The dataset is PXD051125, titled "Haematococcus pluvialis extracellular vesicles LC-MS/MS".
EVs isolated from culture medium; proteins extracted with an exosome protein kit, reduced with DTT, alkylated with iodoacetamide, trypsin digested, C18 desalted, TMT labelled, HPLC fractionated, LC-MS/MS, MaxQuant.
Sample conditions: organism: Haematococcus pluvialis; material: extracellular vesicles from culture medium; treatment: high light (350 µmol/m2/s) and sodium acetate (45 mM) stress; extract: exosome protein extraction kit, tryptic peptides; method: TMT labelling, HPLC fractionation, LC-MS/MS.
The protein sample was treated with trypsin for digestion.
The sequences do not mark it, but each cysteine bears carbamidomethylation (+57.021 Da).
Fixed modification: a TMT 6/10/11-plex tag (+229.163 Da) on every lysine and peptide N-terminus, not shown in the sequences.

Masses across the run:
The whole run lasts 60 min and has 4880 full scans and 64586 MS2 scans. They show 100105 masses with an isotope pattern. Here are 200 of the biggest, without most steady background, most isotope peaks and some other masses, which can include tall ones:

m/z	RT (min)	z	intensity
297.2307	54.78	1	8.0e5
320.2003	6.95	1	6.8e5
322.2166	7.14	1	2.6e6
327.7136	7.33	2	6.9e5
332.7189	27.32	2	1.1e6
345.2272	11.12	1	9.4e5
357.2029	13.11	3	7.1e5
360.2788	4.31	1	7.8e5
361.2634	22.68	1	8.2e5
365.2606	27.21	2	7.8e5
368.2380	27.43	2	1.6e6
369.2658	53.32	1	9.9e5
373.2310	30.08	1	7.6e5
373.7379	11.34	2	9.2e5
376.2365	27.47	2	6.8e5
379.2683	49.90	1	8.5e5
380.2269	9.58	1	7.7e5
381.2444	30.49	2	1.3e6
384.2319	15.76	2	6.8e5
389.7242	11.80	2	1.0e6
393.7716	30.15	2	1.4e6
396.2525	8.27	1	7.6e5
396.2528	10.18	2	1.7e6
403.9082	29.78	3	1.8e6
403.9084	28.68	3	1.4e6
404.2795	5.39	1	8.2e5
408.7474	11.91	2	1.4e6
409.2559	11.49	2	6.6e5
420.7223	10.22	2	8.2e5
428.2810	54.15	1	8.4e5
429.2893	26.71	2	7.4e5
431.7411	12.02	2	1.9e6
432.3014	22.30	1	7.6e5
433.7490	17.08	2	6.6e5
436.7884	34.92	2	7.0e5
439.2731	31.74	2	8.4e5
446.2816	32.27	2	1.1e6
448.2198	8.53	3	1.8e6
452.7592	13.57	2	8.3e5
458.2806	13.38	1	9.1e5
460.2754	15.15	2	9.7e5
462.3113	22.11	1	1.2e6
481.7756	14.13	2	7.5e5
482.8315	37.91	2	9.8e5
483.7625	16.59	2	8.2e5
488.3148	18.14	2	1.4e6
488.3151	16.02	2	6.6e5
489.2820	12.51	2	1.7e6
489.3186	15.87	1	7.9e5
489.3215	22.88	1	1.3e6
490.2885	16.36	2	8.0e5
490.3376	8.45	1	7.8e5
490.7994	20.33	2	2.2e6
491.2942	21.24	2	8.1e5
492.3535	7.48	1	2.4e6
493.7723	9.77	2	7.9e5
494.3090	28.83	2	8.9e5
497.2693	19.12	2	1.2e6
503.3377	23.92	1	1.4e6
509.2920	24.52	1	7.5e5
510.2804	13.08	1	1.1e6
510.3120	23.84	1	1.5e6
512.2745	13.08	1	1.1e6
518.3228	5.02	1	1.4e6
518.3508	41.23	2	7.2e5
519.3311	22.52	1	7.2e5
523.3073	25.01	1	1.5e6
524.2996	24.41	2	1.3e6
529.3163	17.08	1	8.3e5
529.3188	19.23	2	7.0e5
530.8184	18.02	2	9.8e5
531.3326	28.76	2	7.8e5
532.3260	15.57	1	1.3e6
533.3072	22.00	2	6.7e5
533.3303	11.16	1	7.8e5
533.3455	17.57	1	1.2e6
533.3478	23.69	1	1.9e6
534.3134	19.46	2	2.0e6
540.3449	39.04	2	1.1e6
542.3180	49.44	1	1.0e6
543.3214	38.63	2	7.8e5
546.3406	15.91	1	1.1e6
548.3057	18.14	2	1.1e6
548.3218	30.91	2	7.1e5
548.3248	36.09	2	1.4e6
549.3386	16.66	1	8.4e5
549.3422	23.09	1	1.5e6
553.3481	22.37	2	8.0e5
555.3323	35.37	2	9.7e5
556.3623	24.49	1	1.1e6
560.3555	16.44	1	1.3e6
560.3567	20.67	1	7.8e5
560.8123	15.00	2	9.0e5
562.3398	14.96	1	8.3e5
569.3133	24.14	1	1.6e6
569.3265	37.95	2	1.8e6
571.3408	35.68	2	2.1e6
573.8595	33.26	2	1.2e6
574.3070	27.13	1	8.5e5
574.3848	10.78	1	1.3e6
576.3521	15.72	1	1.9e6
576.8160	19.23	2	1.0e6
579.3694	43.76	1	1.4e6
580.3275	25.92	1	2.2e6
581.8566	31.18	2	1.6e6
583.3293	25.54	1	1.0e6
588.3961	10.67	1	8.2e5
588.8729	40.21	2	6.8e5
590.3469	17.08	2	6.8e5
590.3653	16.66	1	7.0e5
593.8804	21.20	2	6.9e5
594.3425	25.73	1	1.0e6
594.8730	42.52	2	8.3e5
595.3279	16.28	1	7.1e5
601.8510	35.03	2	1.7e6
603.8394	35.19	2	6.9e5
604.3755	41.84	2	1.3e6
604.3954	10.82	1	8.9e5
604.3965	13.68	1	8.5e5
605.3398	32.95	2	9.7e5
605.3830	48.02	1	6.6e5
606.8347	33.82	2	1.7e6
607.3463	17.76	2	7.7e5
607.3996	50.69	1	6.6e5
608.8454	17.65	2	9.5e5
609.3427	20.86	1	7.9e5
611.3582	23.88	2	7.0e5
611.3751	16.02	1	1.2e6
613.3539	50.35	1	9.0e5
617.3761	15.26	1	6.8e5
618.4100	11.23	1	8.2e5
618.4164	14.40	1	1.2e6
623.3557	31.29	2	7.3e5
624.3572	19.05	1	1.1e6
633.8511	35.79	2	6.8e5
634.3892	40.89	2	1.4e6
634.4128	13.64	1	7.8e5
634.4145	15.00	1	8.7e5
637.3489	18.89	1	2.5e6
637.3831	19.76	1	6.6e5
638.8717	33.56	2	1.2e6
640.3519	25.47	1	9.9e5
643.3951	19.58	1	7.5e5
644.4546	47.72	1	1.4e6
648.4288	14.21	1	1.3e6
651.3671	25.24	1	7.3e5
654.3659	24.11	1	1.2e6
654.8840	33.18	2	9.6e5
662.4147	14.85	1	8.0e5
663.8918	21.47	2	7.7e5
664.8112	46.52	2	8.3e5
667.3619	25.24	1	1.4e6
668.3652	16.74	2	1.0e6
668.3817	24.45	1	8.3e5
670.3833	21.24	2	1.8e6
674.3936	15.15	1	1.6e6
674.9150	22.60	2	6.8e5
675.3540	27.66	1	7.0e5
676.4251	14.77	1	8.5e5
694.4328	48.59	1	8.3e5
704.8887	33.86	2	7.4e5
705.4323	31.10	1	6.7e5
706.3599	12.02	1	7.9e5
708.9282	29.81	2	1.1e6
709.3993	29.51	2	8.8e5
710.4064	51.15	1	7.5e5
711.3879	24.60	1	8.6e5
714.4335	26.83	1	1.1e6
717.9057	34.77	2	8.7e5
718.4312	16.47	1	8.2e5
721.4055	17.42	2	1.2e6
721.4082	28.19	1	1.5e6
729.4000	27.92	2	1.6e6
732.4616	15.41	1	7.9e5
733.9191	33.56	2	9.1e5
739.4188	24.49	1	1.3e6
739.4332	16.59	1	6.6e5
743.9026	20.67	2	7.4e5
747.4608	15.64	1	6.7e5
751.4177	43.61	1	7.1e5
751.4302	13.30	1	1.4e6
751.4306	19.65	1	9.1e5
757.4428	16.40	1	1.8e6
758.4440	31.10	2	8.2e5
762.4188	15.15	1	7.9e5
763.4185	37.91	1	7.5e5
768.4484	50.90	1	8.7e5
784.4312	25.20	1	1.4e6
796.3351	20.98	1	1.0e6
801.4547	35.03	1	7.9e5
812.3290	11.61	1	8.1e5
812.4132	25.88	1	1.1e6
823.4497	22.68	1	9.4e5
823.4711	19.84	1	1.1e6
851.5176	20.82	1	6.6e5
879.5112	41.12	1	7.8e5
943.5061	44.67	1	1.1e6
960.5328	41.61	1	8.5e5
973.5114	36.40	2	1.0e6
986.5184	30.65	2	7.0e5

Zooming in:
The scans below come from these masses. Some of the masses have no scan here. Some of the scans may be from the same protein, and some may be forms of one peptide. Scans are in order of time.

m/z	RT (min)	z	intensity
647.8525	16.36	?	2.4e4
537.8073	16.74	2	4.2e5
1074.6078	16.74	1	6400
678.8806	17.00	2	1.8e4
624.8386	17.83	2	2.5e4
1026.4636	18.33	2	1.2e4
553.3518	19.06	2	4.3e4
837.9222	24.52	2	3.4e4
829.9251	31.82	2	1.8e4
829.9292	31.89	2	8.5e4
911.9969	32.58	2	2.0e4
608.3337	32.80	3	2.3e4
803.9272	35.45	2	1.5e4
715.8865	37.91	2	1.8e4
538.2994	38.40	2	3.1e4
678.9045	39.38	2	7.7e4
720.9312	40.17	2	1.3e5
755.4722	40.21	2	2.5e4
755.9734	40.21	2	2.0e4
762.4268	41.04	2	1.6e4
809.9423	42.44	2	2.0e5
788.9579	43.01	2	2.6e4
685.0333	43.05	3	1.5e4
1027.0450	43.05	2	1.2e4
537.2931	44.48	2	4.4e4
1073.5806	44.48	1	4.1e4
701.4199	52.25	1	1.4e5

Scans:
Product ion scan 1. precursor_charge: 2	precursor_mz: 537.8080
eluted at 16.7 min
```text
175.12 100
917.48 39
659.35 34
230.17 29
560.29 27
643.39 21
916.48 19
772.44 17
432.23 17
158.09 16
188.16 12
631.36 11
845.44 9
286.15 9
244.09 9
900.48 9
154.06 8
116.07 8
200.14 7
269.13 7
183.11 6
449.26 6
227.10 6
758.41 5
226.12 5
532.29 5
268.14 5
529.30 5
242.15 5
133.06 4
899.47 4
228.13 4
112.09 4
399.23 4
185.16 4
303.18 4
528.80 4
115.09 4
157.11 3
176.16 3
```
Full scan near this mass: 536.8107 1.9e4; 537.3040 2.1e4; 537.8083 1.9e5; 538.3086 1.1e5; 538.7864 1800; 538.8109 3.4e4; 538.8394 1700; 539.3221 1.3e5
Peptide call: SDQVLQR 99%
Protein: Uncharacterized protein MTP1 (HaLaN_09874, A0A699Z4E8, Haematococcus lacustris)
Matched peaks:
```text
175.12 100 y1
917.48 39 unassigned
659.35 34 b4
230.17 29 cleaved tag
560.29 27 b3
643.39 21 y5
916.48 19 unassigned
772.44 17 b5
432.23 17 b2
158.09 16 y1-NH3
188.16 12 unassigned
631.36 11 a4
845.44 9 unassigned
286.15 9 y2-NH3
244.09 9 int(DQ)
900.48 9 unassigned
154.06 8 unassigned
116.07 8 unassigned
200.14 7 int(QV-CO)
269.13 7 unassigned
183.11 6 unassigned
449.26 6 unassigned
227.10 6 unassigned
758.41 5 y6
226.12 5 unassigned
532.29 5 a3
268.14 5 unassigned
529.30 5 p-NH3²⁺
242.15 5 int(LQ)
133.06 4 unassigned
899.47 4 unassigned
228.13 4 int(QV)
112.09 4 R-NH3 immonium
399.23 4 y3-NH3
185.16 4 unassigned
303.18 4 y2
528.80 4 p-H2O²⁺
115.09 4 unassigned
157.11 3 y1-H2O
176.16 3 unassigned
```

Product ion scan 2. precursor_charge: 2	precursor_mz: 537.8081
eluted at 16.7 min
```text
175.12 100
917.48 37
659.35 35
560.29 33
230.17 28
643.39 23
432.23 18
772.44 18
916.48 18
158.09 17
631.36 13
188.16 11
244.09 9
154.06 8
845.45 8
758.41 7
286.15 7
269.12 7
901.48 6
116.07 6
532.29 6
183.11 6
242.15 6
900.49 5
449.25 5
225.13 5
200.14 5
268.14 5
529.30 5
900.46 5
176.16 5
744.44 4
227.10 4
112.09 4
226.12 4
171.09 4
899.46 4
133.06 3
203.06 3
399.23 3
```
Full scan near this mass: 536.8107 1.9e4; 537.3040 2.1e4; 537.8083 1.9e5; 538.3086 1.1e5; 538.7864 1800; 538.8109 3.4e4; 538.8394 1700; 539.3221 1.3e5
The same precursor as scan 1 and at about the same time. Recurring here: scan 1's b2, b3, b4, b5, y1, y5 and y6.
Peptide call: SDQVLQR 99%
Protein: Uncharacterized protein MTP1 (HaLaN_09874, A0A699Z4E8, Haematococcus lacustris)
Matched peaks:
```text
175.12 100 y1
917.48 37 unassigned
659.35 35 b4
560.29 33 b3
230.17 28 cleaved tag
643.39 23 y5
432.23 18 b2
772.44 18 b5
916.48 18 unassigned
158.09 17 y1-NH3
631.36 13 a4
188.16 11 unassigned
244.09 9 int(DQ)
154.06 8 unassigned
845.45 8 unassigned
758.41 7 y6
286.15 7 y2-NH3
269.12 7 unassigned
901.48 6 unassigned
116.07 6 unassigned
532.29 6 a3
183.11 6 unassigned
242.15 6 int(LQ)
900.49 5 b6
449.25 5 unassigned
225.13 5 unassigned
200.14 5 unassigned
268.14 5 unassigned
529.30 5 p-NH3²⁺
900.46 5 unassigned
176.16 5 unassigned
744.44 4 a5
227.10 4 unassigned
112.09 4 R-NH3 immonium
226.12 4 unassigned
171.09 4 unassigned
899.46 4 unassigned
133.06 3 unassigned
203.06 3 unassigned
399.23 3 y3-NH3
```

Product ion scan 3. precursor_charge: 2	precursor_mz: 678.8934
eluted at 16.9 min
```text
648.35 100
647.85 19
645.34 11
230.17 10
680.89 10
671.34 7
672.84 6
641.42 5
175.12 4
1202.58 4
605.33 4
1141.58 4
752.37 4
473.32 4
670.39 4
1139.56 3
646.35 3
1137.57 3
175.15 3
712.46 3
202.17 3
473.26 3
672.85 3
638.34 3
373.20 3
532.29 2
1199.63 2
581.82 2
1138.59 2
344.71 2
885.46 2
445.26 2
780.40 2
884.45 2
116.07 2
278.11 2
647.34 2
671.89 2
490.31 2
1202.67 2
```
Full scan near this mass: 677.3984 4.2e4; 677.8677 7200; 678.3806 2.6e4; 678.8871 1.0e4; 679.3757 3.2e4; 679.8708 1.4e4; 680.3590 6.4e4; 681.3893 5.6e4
Peptide call: AASADAPAPK 30% / something else 70%
Protein: FAD-binding FR-type domain-containing protein (HaLaN_14205, A0A699Z7I3, Haematococcus lacustris), if the peptide is right
Matched peaks:
```text
648.35 100 unassigned
647.85 19 unassigned
645.34 11 b5
230.17 10 cleaved tag
680.89 10 unassigned
671.34 7 unassigned
672.84 6 unassigned
641.42 5 y4
175.12 4 unassigned
1202.58 4 unassigned
605.33 4 unassigned
1141.58 4 unassigned
752.37 4 unassigned
473.32 4 y2
670.39 4 p-NH3²⁺
1139.56 3 unassigned
646.35 3 unassigned
1137.57 3 unassigned
175.15 3 unassigned
712.46 3 y5
202.17 3 unassigned
473.26 3 unassigned
672.85 3 unassigned
638.34 3 unassigned
373.20 3 unassigned
532.29 2 unassigned
1199.63 2 unassigned
581.82 2 unassigned
1138.59 2 unassigned
344.71 2 unassigned
885.46 2 unassigned
445.26 2 unassigned
780.40 2 unassigned
884.45 2 b8
116.07 2 unassigned
278.11 2 unassigned
647.34 2 unassigned
671.89 2 unassigned
490.31 2 unassigned
1202.67 2 unassigned
```

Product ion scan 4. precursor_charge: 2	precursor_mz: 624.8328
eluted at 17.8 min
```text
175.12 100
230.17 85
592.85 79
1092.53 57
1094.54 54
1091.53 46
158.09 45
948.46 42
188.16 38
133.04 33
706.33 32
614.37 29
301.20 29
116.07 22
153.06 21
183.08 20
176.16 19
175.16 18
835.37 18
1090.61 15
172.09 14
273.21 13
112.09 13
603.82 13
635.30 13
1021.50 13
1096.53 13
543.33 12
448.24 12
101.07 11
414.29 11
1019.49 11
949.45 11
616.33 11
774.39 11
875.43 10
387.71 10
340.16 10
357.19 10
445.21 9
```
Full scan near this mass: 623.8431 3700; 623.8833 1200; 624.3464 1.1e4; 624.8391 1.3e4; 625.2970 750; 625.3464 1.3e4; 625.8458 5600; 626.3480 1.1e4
Peptide call: ALEACTQAR 99%
Protein: Ribulose bisphosphate carboxylase large chain (rbcL, B7U6F7, Haematococcus lacustris)
Matched peaks:
```text
175.12 100 y1
230.17 85 cleaved tag
592.85 79 unassigned
1092.53 57 unassigned
1094.54 54 unassigned
1091.53 46 unassigned
158.09 45 y1-NH3
948.46 42 y8
188.16 38 unassigned
133.04 33 C(cam) immonium
706.33 32 y6
614.37 29 b4
301.20 29 b1
116.07 22 unassigned
153.06 21 unassigned
183.08 20 unassigned
176.16 19 unassigned
175.16 18 unassigned
835.37 18 y7
1090.61 15 unassigned
172.09 14 unassigned
273.21 13 a1
112.09 13 R-NH3 immonium
603.82 13 unassigned
635.30 13 y5
1021.50 13 unassigned
1096.53 13 unassigned
543.33 12 b3
448.24 12 unassigned
101.07 11 Q immonium
414.29 11 b2
1019.49 11 unassigned
949.45 11 unassigned
616.33 11 unassigned
774.39 11 b5
875.43 10 b6
387.71 10 unassigned
340.16 10 unassigned
357.19 10 y3-NH3
445.21 9 unassigned
```

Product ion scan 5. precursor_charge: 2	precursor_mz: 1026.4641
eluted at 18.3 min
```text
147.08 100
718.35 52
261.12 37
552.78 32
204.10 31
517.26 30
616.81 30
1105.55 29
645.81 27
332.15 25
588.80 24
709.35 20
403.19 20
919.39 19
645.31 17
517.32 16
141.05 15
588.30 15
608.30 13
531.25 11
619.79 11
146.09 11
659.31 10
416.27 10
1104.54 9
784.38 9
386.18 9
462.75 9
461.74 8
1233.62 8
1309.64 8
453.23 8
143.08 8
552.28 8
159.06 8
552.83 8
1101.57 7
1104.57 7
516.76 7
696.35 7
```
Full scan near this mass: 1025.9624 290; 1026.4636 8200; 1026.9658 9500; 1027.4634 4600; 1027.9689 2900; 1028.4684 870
Peptide call: no peptide assigned

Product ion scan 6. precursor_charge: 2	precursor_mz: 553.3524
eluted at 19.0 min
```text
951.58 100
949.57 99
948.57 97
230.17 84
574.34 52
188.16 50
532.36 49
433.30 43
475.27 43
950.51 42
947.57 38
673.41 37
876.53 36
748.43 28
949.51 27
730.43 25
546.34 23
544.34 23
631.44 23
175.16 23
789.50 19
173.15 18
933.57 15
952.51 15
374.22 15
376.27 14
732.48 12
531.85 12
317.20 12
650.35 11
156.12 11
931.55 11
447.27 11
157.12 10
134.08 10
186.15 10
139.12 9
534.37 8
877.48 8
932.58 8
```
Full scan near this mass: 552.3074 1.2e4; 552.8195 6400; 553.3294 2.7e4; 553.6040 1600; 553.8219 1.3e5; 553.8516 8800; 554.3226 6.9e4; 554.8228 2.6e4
Peptide call: SGTVVGK 99%
Protein: Ribulose bisphosphate carboxylase large chain (rbcL, B7U6F7, Haematococcus lacustris)
Matched peaks:
```text
951.58 100 unassigned
949.57 99 unassigned
948.57 97 unassigned
230.17 84 cleaved tag
574.34 52 b4
188.16 50 unassigned
532.36 49 y3
433.30 43 y2
475.27 43 b3
950.51 42 unassigned
947.57 38 unassigned
673.41 37 b5
876.53 36 unassigned
748.43 28 unassigned
949.51 27 unassigned
730.43 25 b6
546.34 23 a4
544.34 23 p-H2O²⁺
631.44 23 y4
175.16 23 unassigned
789.50 19 y6
173.15 18 unassigned
933.57 15 unassigned
952.51 15 unassigned
374.22 15 b2
376.27 14 y1
732.48 12 y5
531.85 12 unassigned
317.20 12 b1
650.35 11 unassigned
156.12 11 unassigned
931.55 11 unassigned
447.27 11 a3
157.12 10 unassigned
134.08 10 unassigned
186.15 10 unassigned
139.12 9 unassigned
534.37 8 unassigned
877.48 8 unassigned
932.58 8 unassigned
```

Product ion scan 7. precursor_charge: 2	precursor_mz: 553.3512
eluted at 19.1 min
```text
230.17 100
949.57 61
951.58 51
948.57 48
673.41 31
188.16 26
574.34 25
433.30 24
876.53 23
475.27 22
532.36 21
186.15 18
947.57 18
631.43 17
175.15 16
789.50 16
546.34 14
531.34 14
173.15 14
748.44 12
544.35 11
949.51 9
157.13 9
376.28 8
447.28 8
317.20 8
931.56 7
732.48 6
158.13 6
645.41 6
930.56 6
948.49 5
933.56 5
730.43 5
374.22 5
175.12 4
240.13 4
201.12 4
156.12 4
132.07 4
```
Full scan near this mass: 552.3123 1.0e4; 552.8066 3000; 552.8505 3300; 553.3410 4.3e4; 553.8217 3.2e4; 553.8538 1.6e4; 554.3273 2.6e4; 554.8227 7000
The same precursor as scan 6 and at about the same time. Shared peaks include scan 6's b5, b6, y1, y2, y3, y4, y5 and y6.
Peptide call: SGTVVGK 99%
Protein: Ribulose bisphosphate carboxylase large chain (rbcL, B7U6F7, Haematococcus lacustris)
Matched peaks:
```text
230.17 100 cleaved tag
949.57 61 unassigned
951.58 51 unassigned
948.57 48 unassigned
673.41 31 b5
188.16 26 unassigned
574.34 25 b4
433.30 24 y2
876.53 23 unassigned
475.27 22 b3
532.36 21 y3
186.15 18 unassigned
947.57 18 unassigned
631.43 17 y4
175.15 16 unassigned
789.50 16 y6
546.34 14 a4
531.34 14 unassigned
173.15 14 unassigned
748.44 12 unassigned
544.35 11 p-H2O²⁺
949.51 9 unassigned
157.13 9 unassigned
376.28 8 y1
447.28 8 a3
317.20 8 b1
931.56 7 unassigned
732.48 6 y5
158.13 6 unassigned
645.41 6 a5
930.56 6 unassigned
948.49 5 unassigned
933.56 5 unassigned
730.43 5 b6
374.22 5 b2
175.12 4 unassigned
240.13 4 unassigned
201.12 4 unassigned
156.12 4 unassigned
132.07 4 unassigned
```

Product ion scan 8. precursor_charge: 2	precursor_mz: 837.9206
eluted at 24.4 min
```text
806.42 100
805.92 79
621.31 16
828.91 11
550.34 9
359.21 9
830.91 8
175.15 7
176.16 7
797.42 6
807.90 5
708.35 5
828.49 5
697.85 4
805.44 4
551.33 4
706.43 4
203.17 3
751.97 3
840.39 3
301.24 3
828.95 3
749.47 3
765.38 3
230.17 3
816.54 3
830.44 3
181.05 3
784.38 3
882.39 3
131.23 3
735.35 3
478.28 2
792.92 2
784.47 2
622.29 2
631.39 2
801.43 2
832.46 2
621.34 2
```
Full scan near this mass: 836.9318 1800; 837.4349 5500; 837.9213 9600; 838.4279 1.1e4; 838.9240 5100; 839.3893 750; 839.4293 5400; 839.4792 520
Peptide call: EFDNM[+15.9949]SGVSSK 99%
Protein: PHB domain-containing protein (HaLaN_13128, A0A699Z286, Haematococcus lacustris)
Matched peaks:
```text
806.42 100 unassigned
805.92 79 unassigned
621.31 16 b3
828.91 11 p-H2O²⁺
550.34 9 y3
359.21 9 b1
830.91 8 unassigned
175.15 7 unassigned
176.16 7 unassigned
797.42 6 unassigned
807.90 5 unassigned
708.35 5 unassigned
828.49 5 unassigned
697.85 4 unassigned
805.44 4 unassigned
551.33 4 unassigned
706.43 4 y5
203.17 3 unassigned
751.97 3 unassigned
840.39 3 unassigned
301.24 3 unassigned
828.95 3 unassigned
749.47 3 unassigned
765.38 3 unassigned
230.17 3 cleaved tag
816.54 3 unassigned
830.44 3 unassigned
181.05 3 unassigned
784.38 3 unassigned
882.39 3 b5
131.23 3 unassigned
735.35 3 b4
478.28 2 a2
792.92 2 unassigned
784.47 2 unassigned
622.29 2 unassigned
631.39 2 y4-H2O
801.43 2 unassigned
832.46 2 unassigned
621.34 2 unassigned
```

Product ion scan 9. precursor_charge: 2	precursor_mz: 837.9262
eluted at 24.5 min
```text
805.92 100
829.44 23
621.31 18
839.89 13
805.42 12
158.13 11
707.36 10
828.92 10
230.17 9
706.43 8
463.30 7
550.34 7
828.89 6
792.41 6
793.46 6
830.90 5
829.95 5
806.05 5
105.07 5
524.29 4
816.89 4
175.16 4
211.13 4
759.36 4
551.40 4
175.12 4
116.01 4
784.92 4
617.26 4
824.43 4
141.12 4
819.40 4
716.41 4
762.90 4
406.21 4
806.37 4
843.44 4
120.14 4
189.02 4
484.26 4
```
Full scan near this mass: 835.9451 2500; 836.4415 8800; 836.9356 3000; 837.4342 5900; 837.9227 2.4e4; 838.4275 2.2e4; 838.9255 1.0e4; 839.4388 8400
Same precursor as scan 8 and at about the same time. Shared peaks include that scan's b3, y3 and y5.
Peptide call: EFDNM[+15.9949]SGVSSK 99%
Protein: PHB domain-containing protein (HaLaN_13128, A0A699Z286, Haematococcus lacustris)
Matched peaks:
```text
805.92 100 p-CH4SO²⁺
829.44 23 unassigned
621.31 18 b3
839.89 13 unassigned
805.42 12 unassigned
158.13 11 unassigned
707.36 10 unassigned
828.92 10 p-H2O²⁺
230.17 9 cleaved tag
706.43 8 y5
463.30 7 y2
550.34 7 y3
828.89 6 unassigned
792.41 6 unassigned
793.46 6 y6
830.90 5 unassigned
829.95 5 unassigned
806.05 5 unassigned
105.07 5 unassigned
524.29 4 unassigned
816.89 4 unassigned
175.16 4 unassigned
211.13 4 unassigned
759.36 4 unassigned
551.40 4 unassigned
175.12 4 unassigned
116.01 4 unassigned
784.92 4 unassigned
617.26 4 unassigned
824.43 4 unassigned
141.12 4 unassigned
819.40 4 unassigned
716.41 4 unassigned
762.90 4 unassigned
406.21 4 unassigned
806.37 4 unassigned
843.44 4 unassigned
120.14 4 unassigned
189.02 4 unassigned
484.26 4 unassigned
```

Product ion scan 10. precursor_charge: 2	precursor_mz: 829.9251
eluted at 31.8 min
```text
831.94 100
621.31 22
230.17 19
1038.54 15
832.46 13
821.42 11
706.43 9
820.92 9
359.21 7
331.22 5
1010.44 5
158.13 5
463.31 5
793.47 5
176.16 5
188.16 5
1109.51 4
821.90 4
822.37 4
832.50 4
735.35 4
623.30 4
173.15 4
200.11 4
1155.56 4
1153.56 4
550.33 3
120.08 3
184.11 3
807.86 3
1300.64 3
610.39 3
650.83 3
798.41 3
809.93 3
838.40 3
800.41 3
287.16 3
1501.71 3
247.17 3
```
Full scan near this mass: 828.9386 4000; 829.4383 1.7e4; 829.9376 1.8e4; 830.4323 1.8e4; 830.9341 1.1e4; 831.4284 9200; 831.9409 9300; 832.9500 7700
Relative to scan 8, the neutral mass is about 15.99 Da lighter. Shared peaks include scan 8's b1, b3, b4, y3 and y5.
Peptide call: EFDNMSGVSSK 99%
Protein: PHB domain-containing protein (HaLaN_13128, A0A699Z286, Haematococcus lacustris)
Matched peaks:
```text
831.94 100 unassigned
621.31 22 b3
230.17 19 cleaved tag
1038.54 15 y8
832.46 13 unassigned
821.42 11 p-NH3²⁺
706.43 9 y5
820.92 9 p-H2O²⁺
359.21 7 b1
331.22 5 a1
1010.44 5 b7
158.13 5 unassigned
463.31 5 y2
793.47 5 y6
176.16 5 unassigned
188.16 5 unassigned
1109.51 4 b8
821.90 4 unassigned
822.37 4 unassigned
832.50 4 unassigned
735.35 4 b4
623.30 4 unassigned
173.15 4 unassigned
200.11 4 unassigned
1155.56 4 unassigned
1153.56 4 y9
550.33 3 y3
120.08 3 F immonium
184.11 3 unassigned
807.86 3 unassigned
1300.64 3 y10
610.39 3 unassigned
650.83 3 y10²⁺
798.41 3 unassigned
809.93 3 unassigned
838.40 3 unassigned
800.41 3 unassigned
287.16 3 unassigned
1501.71 3 unassigned
247.17 3 unassigned
```

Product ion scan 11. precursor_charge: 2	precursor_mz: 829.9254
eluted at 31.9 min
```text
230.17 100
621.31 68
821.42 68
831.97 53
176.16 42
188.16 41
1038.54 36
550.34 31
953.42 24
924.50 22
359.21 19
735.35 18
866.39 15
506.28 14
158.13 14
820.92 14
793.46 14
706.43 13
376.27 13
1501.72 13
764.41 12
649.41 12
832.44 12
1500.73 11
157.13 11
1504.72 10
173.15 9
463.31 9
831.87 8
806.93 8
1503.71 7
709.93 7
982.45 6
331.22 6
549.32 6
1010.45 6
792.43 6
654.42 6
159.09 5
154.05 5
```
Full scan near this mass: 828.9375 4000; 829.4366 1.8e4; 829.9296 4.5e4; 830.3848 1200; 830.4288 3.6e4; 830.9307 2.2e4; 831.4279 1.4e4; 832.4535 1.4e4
Same precursor as scan 10 and at about the same time. Recurring here: scan 10's b3, b4, b7, y2, y3, y5, y6 and y8.
Peptide call: EFDNMSGVSSK 99%
Protein: PHB domain-containing protein (HaLaN_13128, A0A699Z286, Haematococcus lacustris)
Matched peaks:
```text
230.17 100 cleaved tag
621.31 68 b3
821.42 68 p-NH3²⁺
831.97 53 unassigned
176.16 42 unassigned
188.16 41 unassigned
1038.54 36 y8
550.34 31 y3
953.42 24 b6
924.50 22 y7
359.21 19 b1
735.35 18 b4
866.39 15 b5
506.28 14 b2
158.13 14 unassigned
820.92 14 p-H2O²⁺
793.46 14 y6
706.43 13 y5
376.27 13 y1
1501.72 13 unassigned
764.41 12 unassigned
649.41 12 y4
832.44 12 unassigned
1500.73 11 unassigned
157.13 11 unassigned
1504.72 10 unassigned
173.15 9 unassigned
463.31 9 y2
831.87 8 unassigned
806.93 8 unassigned
1503.71 7 unassigned
709.93 7 unassigned
982.45 6 a7
331.22 6 a1
549.32 6 unassigned
1010.45 6 b7
792.43 6 unassigned
654.42 6 unassigned
159.09 5 unassigned
154.05 5 unassigned
```

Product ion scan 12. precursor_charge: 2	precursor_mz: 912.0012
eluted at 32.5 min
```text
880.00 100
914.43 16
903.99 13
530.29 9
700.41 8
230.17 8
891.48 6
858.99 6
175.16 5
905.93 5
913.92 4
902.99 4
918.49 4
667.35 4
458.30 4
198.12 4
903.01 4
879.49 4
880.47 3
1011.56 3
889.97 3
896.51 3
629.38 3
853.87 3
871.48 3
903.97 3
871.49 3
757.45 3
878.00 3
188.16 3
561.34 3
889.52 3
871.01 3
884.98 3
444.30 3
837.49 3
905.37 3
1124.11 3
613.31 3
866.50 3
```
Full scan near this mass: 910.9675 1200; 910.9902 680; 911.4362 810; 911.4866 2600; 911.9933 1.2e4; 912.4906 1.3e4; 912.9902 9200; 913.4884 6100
Peptide call: LNATAGTAEEM[+15.9949]LK 30% / something else 70%
Protein: Ribulose bisphosphate carboxylase large chain (rbcL, B7U6F7, Haematococcus lacustris), if the peptide is right
Matched peaks:
```text
880.00 100 p-CH4SO²⁺
914.43 16 unassigned
903.99 13 unassigned
530.29 9 unassigned
700.41 8 b5
230.17 8 cleaved tag
891.48 6 unassigned
858.99 6 unassigned
175.16 5 unassigned
905.93 5 unassigned
913.92 4 unassigned
902.99 4 p-H2O²⁺
918.49 4 unassigned
667.35 4 unassigned
458.30 4 unassigned
198.12 4 unassigned
903.01 4 unassigned
879.49 4 unassigned
880.47 3 unassigned
1011.56 3 unassigned
889.97 3 unassigned
896.51 3 unassigned
629.38 3 b4
853.87 3 unassigned
871.48 3 unassigned
903.97 3 unassigned
871.49 3 unassigned
757.45 3 b6
878.00 3 unassigned
188.16 3 unassigned
561.34 3 unassigned
889.52 3 unassigned
871.01 3 unassigned
884.98 3 unassigned
444.30 3 unassigned
837.49 3 unassigned
905.37 3 unassigned
1124.11 3 unassigned
613.31 3 unassigned
866.50 3 unassigned
```

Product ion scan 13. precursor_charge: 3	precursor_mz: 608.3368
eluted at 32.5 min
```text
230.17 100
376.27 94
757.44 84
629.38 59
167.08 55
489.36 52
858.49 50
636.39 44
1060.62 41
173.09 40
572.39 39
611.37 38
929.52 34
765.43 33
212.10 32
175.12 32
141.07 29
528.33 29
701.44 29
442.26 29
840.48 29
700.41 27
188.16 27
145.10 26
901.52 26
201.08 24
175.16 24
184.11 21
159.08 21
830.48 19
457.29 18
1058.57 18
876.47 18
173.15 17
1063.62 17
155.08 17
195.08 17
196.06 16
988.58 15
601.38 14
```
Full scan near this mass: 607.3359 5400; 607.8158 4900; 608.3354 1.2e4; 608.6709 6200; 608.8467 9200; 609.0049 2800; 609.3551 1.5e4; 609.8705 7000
Peptide call: LNATAGTAEEM[+15.9949]LK 99%
Protein: Ribulose bisphosphate carboxylase large chain (rbcL, B7U6F7, Haematococcus lacustris)
Matched peaks:
```text
230.17 100 cleaved tag
376.27 94 y1
757.44 84 b6
629.38 59 b4
167.08 55 unassigned
489.36 52 y2
858.49 50 b7
636.39 44 y3
1060.62 41 unassigned
173.09 40 int(AT)
572.39 39 y3-CH4SO
611.37 38 b4-H2O
929.52 34 b8
765.43 33 y4
212.10 32 unassigned
175.12 32 unassigned
141.07 29 int(GT-H2O)
528.33 29 b3
701.44 29 y4-CH4SO
442.26 29 unassigned
840.48 29 b7-H2O
700.41 27 b5
188.16 27 unassigned
145.10 26 int(AT-CO)
901.52 26 a8
201.08 24 int(AE)
175.16 24 unassigned
184.11 21 unassigned
159.08 21 int(GT)
830.48 19 y5-CH4SO
457.29 18 b2
1058.57 18 b9
876.47 18 y5-H2O
173.15 17 unassigned
1063.62 17 unassigned
155.08 17 int(AT-H2O)
195.08 17 unassigned
196.06 16 unassigned
988.58 15 unassigned
601.38 14 a4
```

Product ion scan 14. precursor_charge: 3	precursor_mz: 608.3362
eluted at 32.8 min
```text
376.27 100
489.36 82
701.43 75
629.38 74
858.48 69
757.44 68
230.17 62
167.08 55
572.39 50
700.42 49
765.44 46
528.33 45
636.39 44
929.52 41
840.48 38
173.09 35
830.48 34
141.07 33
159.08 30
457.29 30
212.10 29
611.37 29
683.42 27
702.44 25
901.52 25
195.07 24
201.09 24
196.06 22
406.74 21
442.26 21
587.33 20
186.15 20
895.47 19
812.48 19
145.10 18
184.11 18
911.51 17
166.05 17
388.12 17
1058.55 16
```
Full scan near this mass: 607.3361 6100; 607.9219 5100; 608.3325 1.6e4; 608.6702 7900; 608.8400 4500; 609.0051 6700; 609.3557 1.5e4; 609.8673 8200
Same precursor as scan 13 and at about the same time. Shared peaks include scan 13's b5, b6, b7, b8, y1, y2, y3 and y4.
Peptide call: LNATAGTAEEM[+15.9949]LK 99%
Protein: Ribulose bisphosphate carboxylase large chain (rbcL, B7U6F7, Haematococcus lacustris)
Matched peaks:
```text
376.27 100 y1
489.36 82 y2
701.43 75 unassigned
629.38 74 b4
858.48 69 b7
757.44 68 b6
230.17 62 cleaved tag
167.08 55 unassigned
572.39 50 y3-CH4SO
700.42 49 b5
765.44 46 y4
528.33 45 b3
636.39 44 y3
929.52 41 b8
840.48 38 b7-H2O
173.09 35 int(AT)
830.48 34 y5-CH4SO
141.07 33 int(GT-H2O)
159.08 30 int(GT)
457.29 30 b2
212.10 29 unassigned
611.37 29 b4-H2O
683.42 27 unassigned
702.44 25 unassigned
901.52 25 y6-CH4SO
195.07 24 unassigned
201.09 24 int(AE)
196.06 22 unassigned
406.74 21 unassigned
442.26 21 unassigned
587.33 20 unassigned
186.15 20 unassigned
895.47 19 unassigned
812.48 19 unassigned
145.10 18 int(AT-CO)
184.11 18 unassigned
911.51 17 b8-H2O
166.05 17 unassigned
388.12 17 unassigned
1058.55 16 unassigned
```

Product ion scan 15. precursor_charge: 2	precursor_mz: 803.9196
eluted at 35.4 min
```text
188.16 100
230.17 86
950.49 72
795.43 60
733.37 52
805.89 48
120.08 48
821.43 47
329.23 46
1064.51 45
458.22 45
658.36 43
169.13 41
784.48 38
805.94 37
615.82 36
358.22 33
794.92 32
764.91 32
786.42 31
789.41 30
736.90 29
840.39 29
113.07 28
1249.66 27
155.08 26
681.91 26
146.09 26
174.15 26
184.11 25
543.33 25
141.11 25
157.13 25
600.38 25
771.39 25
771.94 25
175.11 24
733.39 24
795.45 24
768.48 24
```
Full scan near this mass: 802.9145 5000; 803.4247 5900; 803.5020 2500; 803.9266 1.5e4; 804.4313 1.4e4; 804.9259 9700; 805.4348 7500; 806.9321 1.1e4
Peptide call: VVDN[+0.9840]GANFSLGQR 55% / something else 45%
Protein: ABC transporter, multidrug resistance associated protein (HaLaN_19807, A0A699ZUG8, Haematococcus lacustris), if the peptide is right
Matched peaks:
```text
188.16 100 unassigned
230.17 86 cleaved tag
950.49 72 unassigned
795.43 60 unassigned
733.37 52 unassigned
805.89 48 unassigned
120.08 48 F immonium
821.43 47 y7
329.23 46 b1
1064.51 45 y10
458.22 45 unassigned
658.36 43 b4
169.13 41 unassigned
784.48 38 unassigned
805.94 37 unassigned
615.82 36 unassigned
358.22 33 unassigned
794.92 32 p-H2O²⁺
764.91 32 unassigned
786.42 31 b6
789.41 30 unassigned
736.90 29 unassigned
840.39 29 unassigned
113.07 28 unassigned
1249.66 27 unassigned
155.08 26 unassigned
681.91 26 unassigned
146.09 26 unassigned
174.15 26 unassigned
184.11 25 unassigned
543.33 25 b3
141.11 25 unassigned
157.13 25 unassigned
600.38 25 unassigned
771.39 25 unassigned
771.94 25 unassigned
175.11 24 unassigned
733.39 24 unassigned
795.45 24 unassigned
768.48 24 unassigned
```

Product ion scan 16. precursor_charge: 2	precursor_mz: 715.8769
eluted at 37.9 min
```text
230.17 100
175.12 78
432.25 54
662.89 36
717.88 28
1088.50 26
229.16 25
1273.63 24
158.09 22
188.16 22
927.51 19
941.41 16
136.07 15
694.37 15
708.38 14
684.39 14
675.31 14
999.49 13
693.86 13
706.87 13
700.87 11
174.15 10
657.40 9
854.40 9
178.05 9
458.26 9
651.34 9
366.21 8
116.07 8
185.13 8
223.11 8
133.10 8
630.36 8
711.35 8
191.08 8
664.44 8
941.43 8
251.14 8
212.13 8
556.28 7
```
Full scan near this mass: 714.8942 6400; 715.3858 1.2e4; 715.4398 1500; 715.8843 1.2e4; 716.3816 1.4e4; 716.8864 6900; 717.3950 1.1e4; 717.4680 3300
Peptide call: LFSGSYDGTVR 99%
Protein: RING-type E3 ubiquitin transferase (HaLaN_19229, A0A699ZSV8, Haematococcus lacustris)
Matched peaks:
```text
230.17 100 cleaved tag
175.12 78 y1
432.25 54 y4
662.89 36 unassigned
717.88 28 unassigned
1088.50 26 y10
229.16 25 unassigned
1273.63 24 unassigned
158.09 22 y1-NH3
188.16 22 unassigned
927.51 19 unassigned
941.41 16 unassigned
136.07 15 Y immonium
694.37 15 unassigned
708.38 14 unassigned
684.39 14 unassigned
675.31 14 unassigned
999.49 13 b7
693.86 13 unassigned
706.87 13 p-H2O²⁺
700.87 11 unassigned
174.15 10 unassigned
657.40 9 unassigned
854.40 9 y8
178.05 9 unassigned
458.26 9 unassigned
651.34 9 unassigned
366.21 8 unassigned
116.07 8 unassigned
185.13 8 unassigned
223.11 8 unassigned
133.10 8 unassigned
630.36 8 unassigned
711.35 8 unassigned
191.08 8 unassigned
664.44 8 unassigned
941.43 8 y9
251.14 8 unassigned
212.13 8 unassigned
556.28 7 unassigned
```

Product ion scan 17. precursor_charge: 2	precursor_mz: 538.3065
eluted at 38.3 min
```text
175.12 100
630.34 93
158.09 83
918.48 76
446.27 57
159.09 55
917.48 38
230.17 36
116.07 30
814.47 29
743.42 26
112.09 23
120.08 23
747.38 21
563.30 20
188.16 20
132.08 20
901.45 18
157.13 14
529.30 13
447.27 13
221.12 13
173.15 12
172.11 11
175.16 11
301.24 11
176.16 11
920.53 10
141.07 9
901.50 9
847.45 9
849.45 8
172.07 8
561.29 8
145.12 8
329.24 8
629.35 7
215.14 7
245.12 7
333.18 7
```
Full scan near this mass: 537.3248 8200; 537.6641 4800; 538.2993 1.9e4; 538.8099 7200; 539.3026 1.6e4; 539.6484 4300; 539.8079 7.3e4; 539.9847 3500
Peptide call: VWDIASR 90%
Protein: RING-type E3 ubiquitin transferase (HaLaN_19229, A0A699ZSV8, Haematococcus lacustris)
Matched peaks:
```text
175.12 100 y1
630.34 93 b3
158.09 83 y1-NH3
918.48 76 unassigned
446.27 57 y4
159.09 55 W immonium
917.48 38 unassigned
230.17 36 cleaved tag
116.07 30 unassigned
814.47 29 b5
743.42 26 b4
112.09 23 R-NH3 immonium
120.08 23 unassigned
747.38 21 y6
563.30 20 unassigned
188.16 20 unassigned
132.08 20 unassigned
901.45 18 unassigned
157.13 14 unassigned
529.30 13 p-H2O²⁺
447.27 13 unassigned
221.12 13 unassigned
173.15 12 unassigned
172.11 11 unassigned
175.16 11 unassigned
301.24 11 a1
176.16 11 unassigned
920.53 10 unassigned
141.07 9 unassigned
901.50 9 b6
847.45 9 unassigned
849.45 8 unassigned
172.07 8 unassigned
561.29 8 y5
145.12 8 unassigned
329.24 8 b1
629.35 7 unassigned
215.14 7 unassigned
245.12 7 y2-NH3
333.18 7 y3
```

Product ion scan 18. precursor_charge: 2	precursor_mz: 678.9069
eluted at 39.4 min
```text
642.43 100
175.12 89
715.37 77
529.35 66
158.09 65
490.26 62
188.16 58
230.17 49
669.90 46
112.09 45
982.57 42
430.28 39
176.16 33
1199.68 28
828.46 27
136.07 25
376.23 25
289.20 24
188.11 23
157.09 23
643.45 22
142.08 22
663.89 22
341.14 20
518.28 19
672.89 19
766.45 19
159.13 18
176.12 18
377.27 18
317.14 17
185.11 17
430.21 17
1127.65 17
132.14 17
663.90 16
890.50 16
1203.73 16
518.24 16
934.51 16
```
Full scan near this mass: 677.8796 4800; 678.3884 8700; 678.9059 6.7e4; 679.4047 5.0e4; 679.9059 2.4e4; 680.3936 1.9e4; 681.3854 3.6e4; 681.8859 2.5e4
Peptide call: SLVLPQDLSR 99%
Protein: DUF7912 domain-containing protein (HaLaN_25738, A0A6A0A314, Haematococcus lacustris)
Matched peaks:
```text
642.43 100 b4
175.12 89 y1
715.37 77 y6
529.35 66 b3
158.09 65 y1-NH3
490.26 62 y4
188.16 58 unassigned
230.17 49 cleaved tag
669.90 46 p-H2O²⁺
112.09 45 R-NH3 immonium
982.57 42 b7
430.28 39 b2
176.16 33 unassigned
1199.68 28 unassigned
828.46 27 y7
136.07 25 unassigned
376.23 25 unassigned
289.20 24 a1
188.11 23 unassigned
157.09 23 unassigned
643.45 22 unassigned
142.08 22 unassigned
663.89 22 unassigned
341.14 20 int(PQD)
518.28 19 unassigned
672.89 19 unassigned
766.45 19 unassigned
159.13 18 unassigned
176.12 18 unassigned
377.27 18 unassigned
317.14 17 unassigned
185.11 17 unassigned
430.21 17 unassigned
1127.65 17 unassigned
132.14 17 unassigned
663.90 16 unassigned
890.50 16 unassigned
1203.73 16 unassigned
518.24 16 unassigned
934.51 16 unassigned
```

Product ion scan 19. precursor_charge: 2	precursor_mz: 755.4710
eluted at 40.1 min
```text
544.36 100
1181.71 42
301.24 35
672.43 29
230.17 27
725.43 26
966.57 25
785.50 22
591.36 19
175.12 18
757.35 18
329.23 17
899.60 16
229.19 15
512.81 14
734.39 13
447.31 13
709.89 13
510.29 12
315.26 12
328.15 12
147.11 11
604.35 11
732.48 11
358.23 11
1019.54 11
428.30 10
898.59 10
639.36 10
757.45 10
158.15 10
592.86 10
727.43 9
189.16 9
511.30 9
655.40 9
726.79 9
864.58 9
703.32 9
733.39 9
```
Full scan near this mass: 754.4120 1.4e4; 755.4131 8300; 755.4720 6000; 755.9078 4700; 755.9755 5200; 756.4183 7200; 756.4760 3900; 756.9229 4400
Peptide call: VPADILQPAK 99%
Protein: Uncharacterized protein (HaLaN_04650, A0A699YRT6, Haematococcus lacustris)
Matched peaks:
```text
544.36 100 y3
1181.71 42 y9
301.24 35 a1
672.43 29 y4
230.17 27 unassigned
725.43 26 b5
966.57 25 b7
785.50 22 y5
591.36 19 y9²⁺
175.12 18 unassigned
757.35 18 unassigned
329.23 17 b1
899.60 16 unassigned
229.19 15 unassigned
512.81 14 unassigned
734.39 13 unassigned
447.31 13 y2
709.89 13 unassigned
510.29 12 int(PADIL)
315.26 12 unassigned
328.15 12 unassigned
147.11 11 unassigned
604.35 11 unassigned
732.48 11 unassigned
358.23 11 unassigned
1019.54 11 unassigned
428.30 10 unassigned
898.59 10 y6
639.36 10 unassigned
757.45 10 unassigned
158.15 10 unassigned
592.86 10 unassigned
727.43 9 unassigned
189.16 9 unassigned
511.30 9 unassigned
655.40 9 y4-NH3
726.79 9 unassigned
864.58 9 unassigned
703.32 9 unassigned
733.39 9 unassigned
```

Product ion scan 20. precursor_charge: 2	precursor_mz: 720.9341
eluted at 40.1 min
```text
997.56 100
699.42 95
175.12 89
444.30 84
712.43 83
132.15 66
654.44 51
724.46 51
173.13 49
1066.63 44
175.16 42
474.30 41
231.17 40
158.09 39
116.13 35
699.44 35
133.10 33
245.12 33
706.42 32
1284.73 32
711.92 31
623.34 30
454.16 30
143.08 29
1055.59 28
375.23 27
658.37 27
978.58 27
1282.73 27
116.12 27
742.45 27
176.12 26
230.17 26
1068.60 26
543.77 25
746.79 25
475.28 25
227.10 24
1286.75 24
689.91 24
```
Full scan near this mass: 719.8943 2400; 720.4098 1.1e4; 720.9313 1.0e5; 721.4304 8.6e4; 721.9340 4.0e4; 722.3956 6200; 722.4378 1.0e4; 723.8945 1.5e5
Peptide call: LTPLSPEVISR 99%
Protein: Uncharacterized protein (HaLaN_19190, A0A699ZL82, Haematococcus lacustris)
Matched peaks:
```text
997.56 100 y9
699.42 95 unassigned
175.12 89 y1
444.30 84 b2
712.43 83 p-NH3²⁺
132.15 66 unassigned
654.44 51 b4
724.46 51 unassigned
173.13 49 unassigned
1066.63 44 b8
175.16 42 unassigned
474.30 41 y4
231.17 40 unassigned
158.09 39 y1-NH3
116.13 35 unassigned
699.44 35 unassigned
133.10 33 unassigned
245.12 33 y2-NH3
706.42 32 unassigned
1284.73 32 unassigned
711.92 31 p-H2O²⁺
623.34 30 int(PLSPEV)
454.16 30 unassigned
143.08 29 unassigned
1055.59 28 unassigned
375.23 27 y3
658.37 27 unassigned
978.58 27 unassigned
1282.73 27 unassigned
116.12 27 unassigned
742.45 27 unassigned
176.12 26 unassigned
230.17 26 cleaved tag
1068.60 26 unassigned
543.77 25 unassigned
746.79 25 unassigned
475.28 25 unassigned
227.10 24 unassigned
1286.75 24 unassigned
689.91 24 unassigned
```

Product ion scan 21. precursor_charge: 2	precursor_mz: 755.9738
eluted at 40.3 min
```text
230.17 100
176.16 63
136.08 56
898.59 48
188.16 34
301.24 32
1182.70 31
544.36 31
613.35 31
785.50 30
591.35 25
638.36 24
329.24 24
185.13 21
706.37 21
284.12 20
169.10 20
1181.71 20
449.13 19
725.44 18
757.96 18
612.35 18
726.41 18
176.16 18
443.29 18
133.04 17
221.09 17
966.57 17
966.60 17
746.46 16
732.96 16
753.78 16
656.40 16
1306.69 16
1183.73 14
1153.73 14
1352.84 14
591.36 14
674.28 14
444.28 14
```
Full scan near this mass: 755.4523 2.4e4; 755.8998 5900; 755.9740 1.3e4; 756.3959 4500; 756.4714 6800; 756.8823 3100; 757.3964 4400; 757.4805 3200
Peptide call: VPADILQPAK isolated at M+1 40% / something else 60%
Protein: Uncharacterized protein (HaLaN_04650, A0A699YRT6, Haematococcus lacustris), if the peptide is right
Matched peaks:
```text
230.17 100 cleaved tag
176.16 63 unassigned
136.08 56 unassigned
898.59 48 y6
188.16 34 unassigned
301.24 32 a1
1182.70 31 unassigned
544.36 31 y3
613.35 31 b4 13C
785.50 30 y5
591.35 25 unassigned
638.36 24 unassigned
329.24 24 b1
185.13 21 unassigned
706.37 21 unassigned
284.12 20 int(PAD)
169.10 20 unassigned
1181.71 20 y9
449.13 19 unassigned
725.44 18 b5
757.96 18 unassigned
612.35 18 b4
726.41 18 unassigned
176.16 18 unassigned
443.29 18 unassigned
133.04 17 unassigned
221.09 17 unassigned
966.57 17 b7
966.60 17 unassigned
746.46 16 p-H2O²⁺
732.96 16 unassigned
753.78 16 unassigned
656.40 16 unassigned
1306.69 16 unassigned
1183.73 14 unassigned
1153.73 14 unassigned
1352.84 14 unassigned
591.36 14 y9²⁺
674.28 14 unassigned
444.28 14 unassigned
```

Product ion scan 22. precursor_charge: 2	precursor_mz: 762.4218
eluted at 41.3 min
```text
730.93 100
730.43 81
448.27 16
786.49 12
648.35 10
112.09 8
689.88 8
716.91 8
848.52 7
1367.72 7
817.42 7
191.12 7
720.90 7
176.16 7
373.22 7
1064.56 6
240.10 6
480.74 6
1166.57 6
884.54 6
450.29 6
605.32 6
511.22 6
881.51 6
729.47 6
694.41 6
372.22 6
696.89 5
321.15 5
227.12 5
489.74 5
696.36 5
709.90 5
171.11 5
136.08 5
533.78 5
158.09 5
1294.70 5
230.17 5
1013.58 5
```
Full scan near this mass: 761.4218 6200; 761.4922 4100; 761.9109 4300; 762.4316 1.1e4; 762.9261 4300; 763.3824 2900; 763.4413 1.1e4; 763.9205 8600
Peptide call: FAEAM[+15.9949]LGVATIR 65% / something else 35%
Protein: ABC transporter, multidrug resistance associated protein (HaLaN_19807, A0A699ZUG8, Haematococcus lacustris), if the peptide is right
Matched peaks:
```text
730.93 100 p-CH4SO²⁺ 13C
730.43 81 p-CH4SO²⁺
448.27 16 b2
786.49 12 unassigned
648.35 10 b4
112.09 8 R-NH3 immonium
689.88 8 unassigned
716.91 8 unassigned
848.52 7 unassigned
1367.72 7 unassigned
817.42 7 unassigned
191.12 7 unassigned
720.90 7 unassigned
176.16 7 unassigned
373.22 7 unassigned
1064.56 6 b8
240.10 6 unassigned
480.74 6 unassigned
1166.57 6 unassigned
884.54 6 unassigned
450.29 6 unassigned
605.32 6 unassigned
511.22 6 unassigned
881.51 6 unassigned
729.47 6 y7
694.41 6 unassigned
372.22 6 y3-NH3
696.89 5 unassigned
321.15 5 unassigned
227.12 5 unassigned
489.74 5 unassigned
696.36 5 unassigned
709.90 5 unassigned
171.11 5 unassigned
136.08 5 unassigned
533.78 5 unassigned
158.09 5 unassigned
1294.70 5 unassigned
230.17 5 cleaved tag
1013.58 5 unassigned
```

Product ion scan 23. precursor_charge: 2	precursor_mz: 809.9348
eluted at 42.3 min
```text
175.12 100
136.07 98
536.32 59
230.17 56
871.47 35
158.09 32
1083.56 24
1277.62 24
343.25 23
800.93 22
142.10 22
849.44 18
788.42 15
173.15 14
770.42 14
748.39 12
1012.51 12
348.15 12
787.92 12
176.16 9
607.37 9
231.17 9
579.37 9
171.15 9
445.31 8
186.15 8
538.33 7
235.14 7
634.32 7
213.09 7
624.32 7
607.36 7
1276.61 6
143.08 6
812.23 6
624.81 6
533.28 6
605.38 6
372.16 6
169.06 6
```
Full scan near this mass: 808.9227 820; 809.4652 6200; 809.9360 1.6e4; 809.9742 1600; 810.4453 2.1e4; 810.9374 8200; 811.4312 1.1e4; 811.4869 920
Peptide call: LTYYTPDYVVR 99%
Protein: Ribulose bisphosphate carboxylase large chain (rbcL, B7U6F7, Haematococcus lacustris)
Matched peaks:
```text
175.12 100 y1
136.07 98 Y immonium
536.32 59 y4
230.17 56 cleaved tag
871.47 35 b5
158.09 32 y1-NH3
1083.56 24 b7
1277.62 24 unassigned
343.25 23 b1
800.93 22 p-H2O²⁺
142.10 22 unassigned
849.44 18 y7
788.42 15 unassigned
173.15 14 unassigned
770.42 14 b4
748.39 12 y6
1012.51 12 y8
348.15 12 unassigned
787.92 12 unassigned
176.16 9 unassigned
607.37 9 b3
231.17 9 unassigned
579.37 9 a3
171.15 9 unassigned
445.31 8 unassigned
186.15 8 unassigned
538.33 7 unassigned
235.14 7 unassigned
634.32 7 y5-NH3
213.09 7 int(PD)
624.32 7 unassigned
607.36 7 unassigned
1276.61 6 y10
143.08 6 unassigned
812.23 6 unassigned
624.81 6 unassigned
533.28 6 unassigned
605.38 6 unassigned
372.16 6 unassigned
169.06 6 unassigned
```

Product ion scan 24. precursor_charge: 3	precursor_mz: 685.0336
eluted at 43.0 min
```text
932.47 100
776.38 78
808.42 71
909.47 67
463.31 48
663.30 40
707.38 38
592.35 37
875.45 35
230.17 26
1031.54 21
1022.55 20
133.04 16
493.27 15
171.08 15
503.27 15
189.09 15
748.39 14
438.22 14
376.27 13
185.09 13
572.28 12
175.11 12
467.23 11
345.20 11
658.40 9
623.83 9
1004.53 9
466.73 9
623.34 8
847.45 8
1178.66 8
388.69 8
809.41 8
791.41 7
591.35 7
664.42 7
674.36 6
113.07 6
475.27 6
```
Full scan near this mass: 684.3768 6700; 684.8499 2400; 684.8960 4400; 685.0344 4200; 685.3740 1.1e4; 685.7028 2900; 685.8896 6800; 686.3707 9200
Peptide call: DTGCLVGVLTTDESK 99%
Protein: carbamoyl-phosphate synthase (glutamine-hydrolyzing) (HaLaN_21710, A0A699ZS66, Haematococcus lacustris)
Matched peaks:
```text
932.47 100 b7
776.38 78 b5
808.42 71 y5
909.47 67 y6
463.31 48 y2
663.30 40 b4
707.38 38 y4
592.35 37 y3
875.45 35 b6
230.17 26 cleaved tag
1031.54 21 b8
1022.55 20 y7
133.04 16 unassigned
493.27 15 unassigned
171.08 15 unassigned
503.27 15 b3
189.09 15 unassigned
748.39 14 a5
438.22 14 unassigned
376.27 13 y1
185.09 13 unassigned
572.28 12 unassigned
175.11 12 unassigned
467.23 11 unassigned
345.20 11 b1
658.40 9 unassigned
623.83 9 unassigned
1004.53 9 y7-H2O
466.73 9 unassigned
623.34 8 unassigned
847.45 8 unassigned
1178.66 8 y9
388.69 8 unassigned
809.41 8 unassigned
791.41 7 unassigned
591.35 7 unassigned
664.42 7 unassigned
674.36 6 unassigned
113.07 6 unassigned
475.27 6 a3
```

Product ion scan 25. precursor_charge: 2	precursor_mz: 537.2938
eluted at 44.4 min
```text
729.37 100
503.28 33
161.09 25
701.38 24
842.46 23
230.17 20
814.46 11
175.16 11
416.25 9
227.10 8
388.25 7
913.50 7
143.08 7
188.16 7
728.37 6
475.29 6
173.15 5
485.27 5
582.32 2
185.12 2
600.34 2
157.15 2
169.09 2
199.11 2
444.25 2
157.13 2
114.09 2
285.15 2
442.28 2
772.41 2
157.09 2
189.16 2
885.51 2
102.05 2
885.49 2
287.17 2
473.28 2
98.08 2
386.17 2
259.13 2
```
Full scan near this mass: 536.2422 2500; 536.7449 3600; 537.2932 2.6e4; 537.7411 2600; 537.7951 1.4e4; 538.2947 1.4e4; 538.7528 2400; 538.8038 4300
Peptide call: WSPELAAA 98%
Protein: Ribulose bisphosphate carboxylase large chain (rbcL, B7U6F7, Haematococcus lacustris)
Matched peaks:
```text
729.37 100 b4
503.28 33 b2
161.09 25 y2
701.38 24 a4
842.46 23 b5
230.17 20 cleaved tag
814.46 11 a5
175.16 11 unassigned
416.25 9 b1
227.10 8 int(PE)
388.25 7 a1
913.50 7 b6
143.08 7 y2-H2O
188.16 7 unassigned
728.37 6 unassigned
475.29 6 a2
173.15 5 unassigned
485.27 5 b2-H2O
582.32 2 b3-H2O
185.12 2 unassigned
600.34 2 b3
157.15 2 unassigned
169.09 2 unassigned
199.11 2 int(PE-CO)
444.25 2 unassigned
157.13 2 unassigned
114.09 2 unassigned
285.15 2 unassigned
442.28 2 unassigned
772.41 2 unassigned
157.09 2 unassigned
189.16 2 unassigned
885.51 2 unassigned
102.05 2 unassigned
885.49 2 unassigned
287.17 2 unassigned
473.28 2 unassigned
98.08 2 unassigned
386.17 2 unassigned
259.13 2 unassigned
```

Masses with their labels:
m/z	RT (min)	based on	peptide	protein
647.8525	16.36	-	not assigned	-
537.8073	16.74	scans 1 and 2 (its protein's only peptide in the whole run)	SDQVLQR	Uncharacterized protein MTP1 (A0A699Z4E8) (rests on one peptide)
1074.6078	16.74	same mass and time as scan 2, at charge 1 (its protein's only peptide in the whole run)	SDQVLQR	Uncharacterized protein MTP1 (A0A699Z4E8) (rests on one peptide)
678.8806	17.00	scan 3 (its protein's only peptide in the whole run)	AASADAPAPK (only a guess)	FAD-binding FR-type domain-containing protein (A0A699Z7I3), if the peptide is right (rests on one peptide)
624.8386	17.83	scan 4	ALEACTQAR	rbcL
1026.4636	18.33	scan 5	not assigned	-
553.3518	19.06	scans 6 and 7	SGTVVGK	rbcL
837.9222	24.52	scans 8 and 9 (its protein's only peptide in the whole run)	EFDNM[+15.9949]SGVSSK	PHB domain-containing protein (A0A699Z286) (rests on one peptide)
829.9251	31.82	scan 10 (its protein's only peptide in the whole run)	EFDNMSGVSSK	PHB domain-containing protein (A0A699Z286) (rests on one peptide)
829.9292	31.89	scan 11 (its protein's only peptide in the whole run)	EFDNMSGVSSK	PHB domain-containing protein (A0A699Z286) (rests on one peptide)
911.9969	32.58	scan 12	LNATAGTAEEM[+15.9949]LK (only a guess)	rbcL, if the peptide is right
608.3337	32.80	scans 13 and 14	LNATAGTAEEM[+15.9949]LK	rbcL
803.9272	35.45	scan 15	VVDN[+0.9840]GANFSLGQR (uncertain)	ABC transporter, multidrug resistance associated protein (A0A699ZUG8), if the peptide is right
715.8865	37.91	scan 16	LFSGSYDGTVR	RING-type E3 ubiquitin transferase (A0A699ZSV8)
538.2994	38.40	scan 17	VWDIASR	RING-type E3 ubiquitin transferase (A0A699ZSV8)
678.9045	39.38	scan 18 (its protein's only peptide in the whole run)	SLVLPQDLSR	DUF7912 domain-containing protein (A0A6A0A314) (rests on one peptide)
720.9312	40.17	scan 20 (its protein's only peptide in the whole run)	LTPLSPEVISR	Uncharacterized protein (A0A699ZL82) (rests on one peptide)
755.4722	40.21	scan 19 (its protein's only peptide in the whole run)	VPADILQPAK	Uncharacterized protein (A0A699YRT6) (rests on one peptide)
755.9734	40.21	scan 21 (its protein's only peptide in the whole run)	VPADILQPAK isolated at M+1 (only a guess)	Uncharacterized protein (A0A699YRT6), if the peptide is right (rests on one peptide)
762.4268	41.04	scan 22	FAEAM[+15.9949]LGVATIR (uncertain)	ABC transporter, multidrug resistance associated protein (A0A699ZUG8), if the peptide is right
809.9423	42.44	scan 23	LTYYTPDYVVR	rbcL
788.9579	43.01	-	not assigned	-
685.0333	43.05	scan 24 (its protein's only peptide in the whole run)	DTGCLVGVLTTDESK	carbamoyl-phosphate synthase (glutamine-hydrolyzing) (A0A699ZS66) (rests on one peptide)
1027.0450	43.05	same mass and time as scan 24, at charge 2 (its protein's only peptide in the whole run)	DTGCLVGVLTTDESK	carbamoyl-phosphate synthase (glutamine-hydrolyzing) (A0A699ZS66) (rests on one peptide)
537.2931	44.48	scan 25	WSPELAAA	rbcL
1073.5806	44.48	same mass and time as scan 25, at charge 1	WSPELAAA	rbcL
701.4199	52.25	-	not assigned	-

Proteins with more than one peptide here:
- Scans 4, 6, 7, 13, 14, 23 and 25: 5 peptides of Ribulose bisphosphate carboxylase large chain (rbcL, B7U6F7, Haematococcus lacustris). These scans cover residues 22-32, 240-252, 328-334, 423-431 and 451-458 of its 476 residues. Scan 12 may belong here too.
- Scans 16 and 17: 2 peptides of RING-type E3 ubiquitin transferase (HaLaN_19229, A0A699ZSV8, Haematococcus lacustris). These scans cover residues 282-288 and 351-361 of its 443 residues.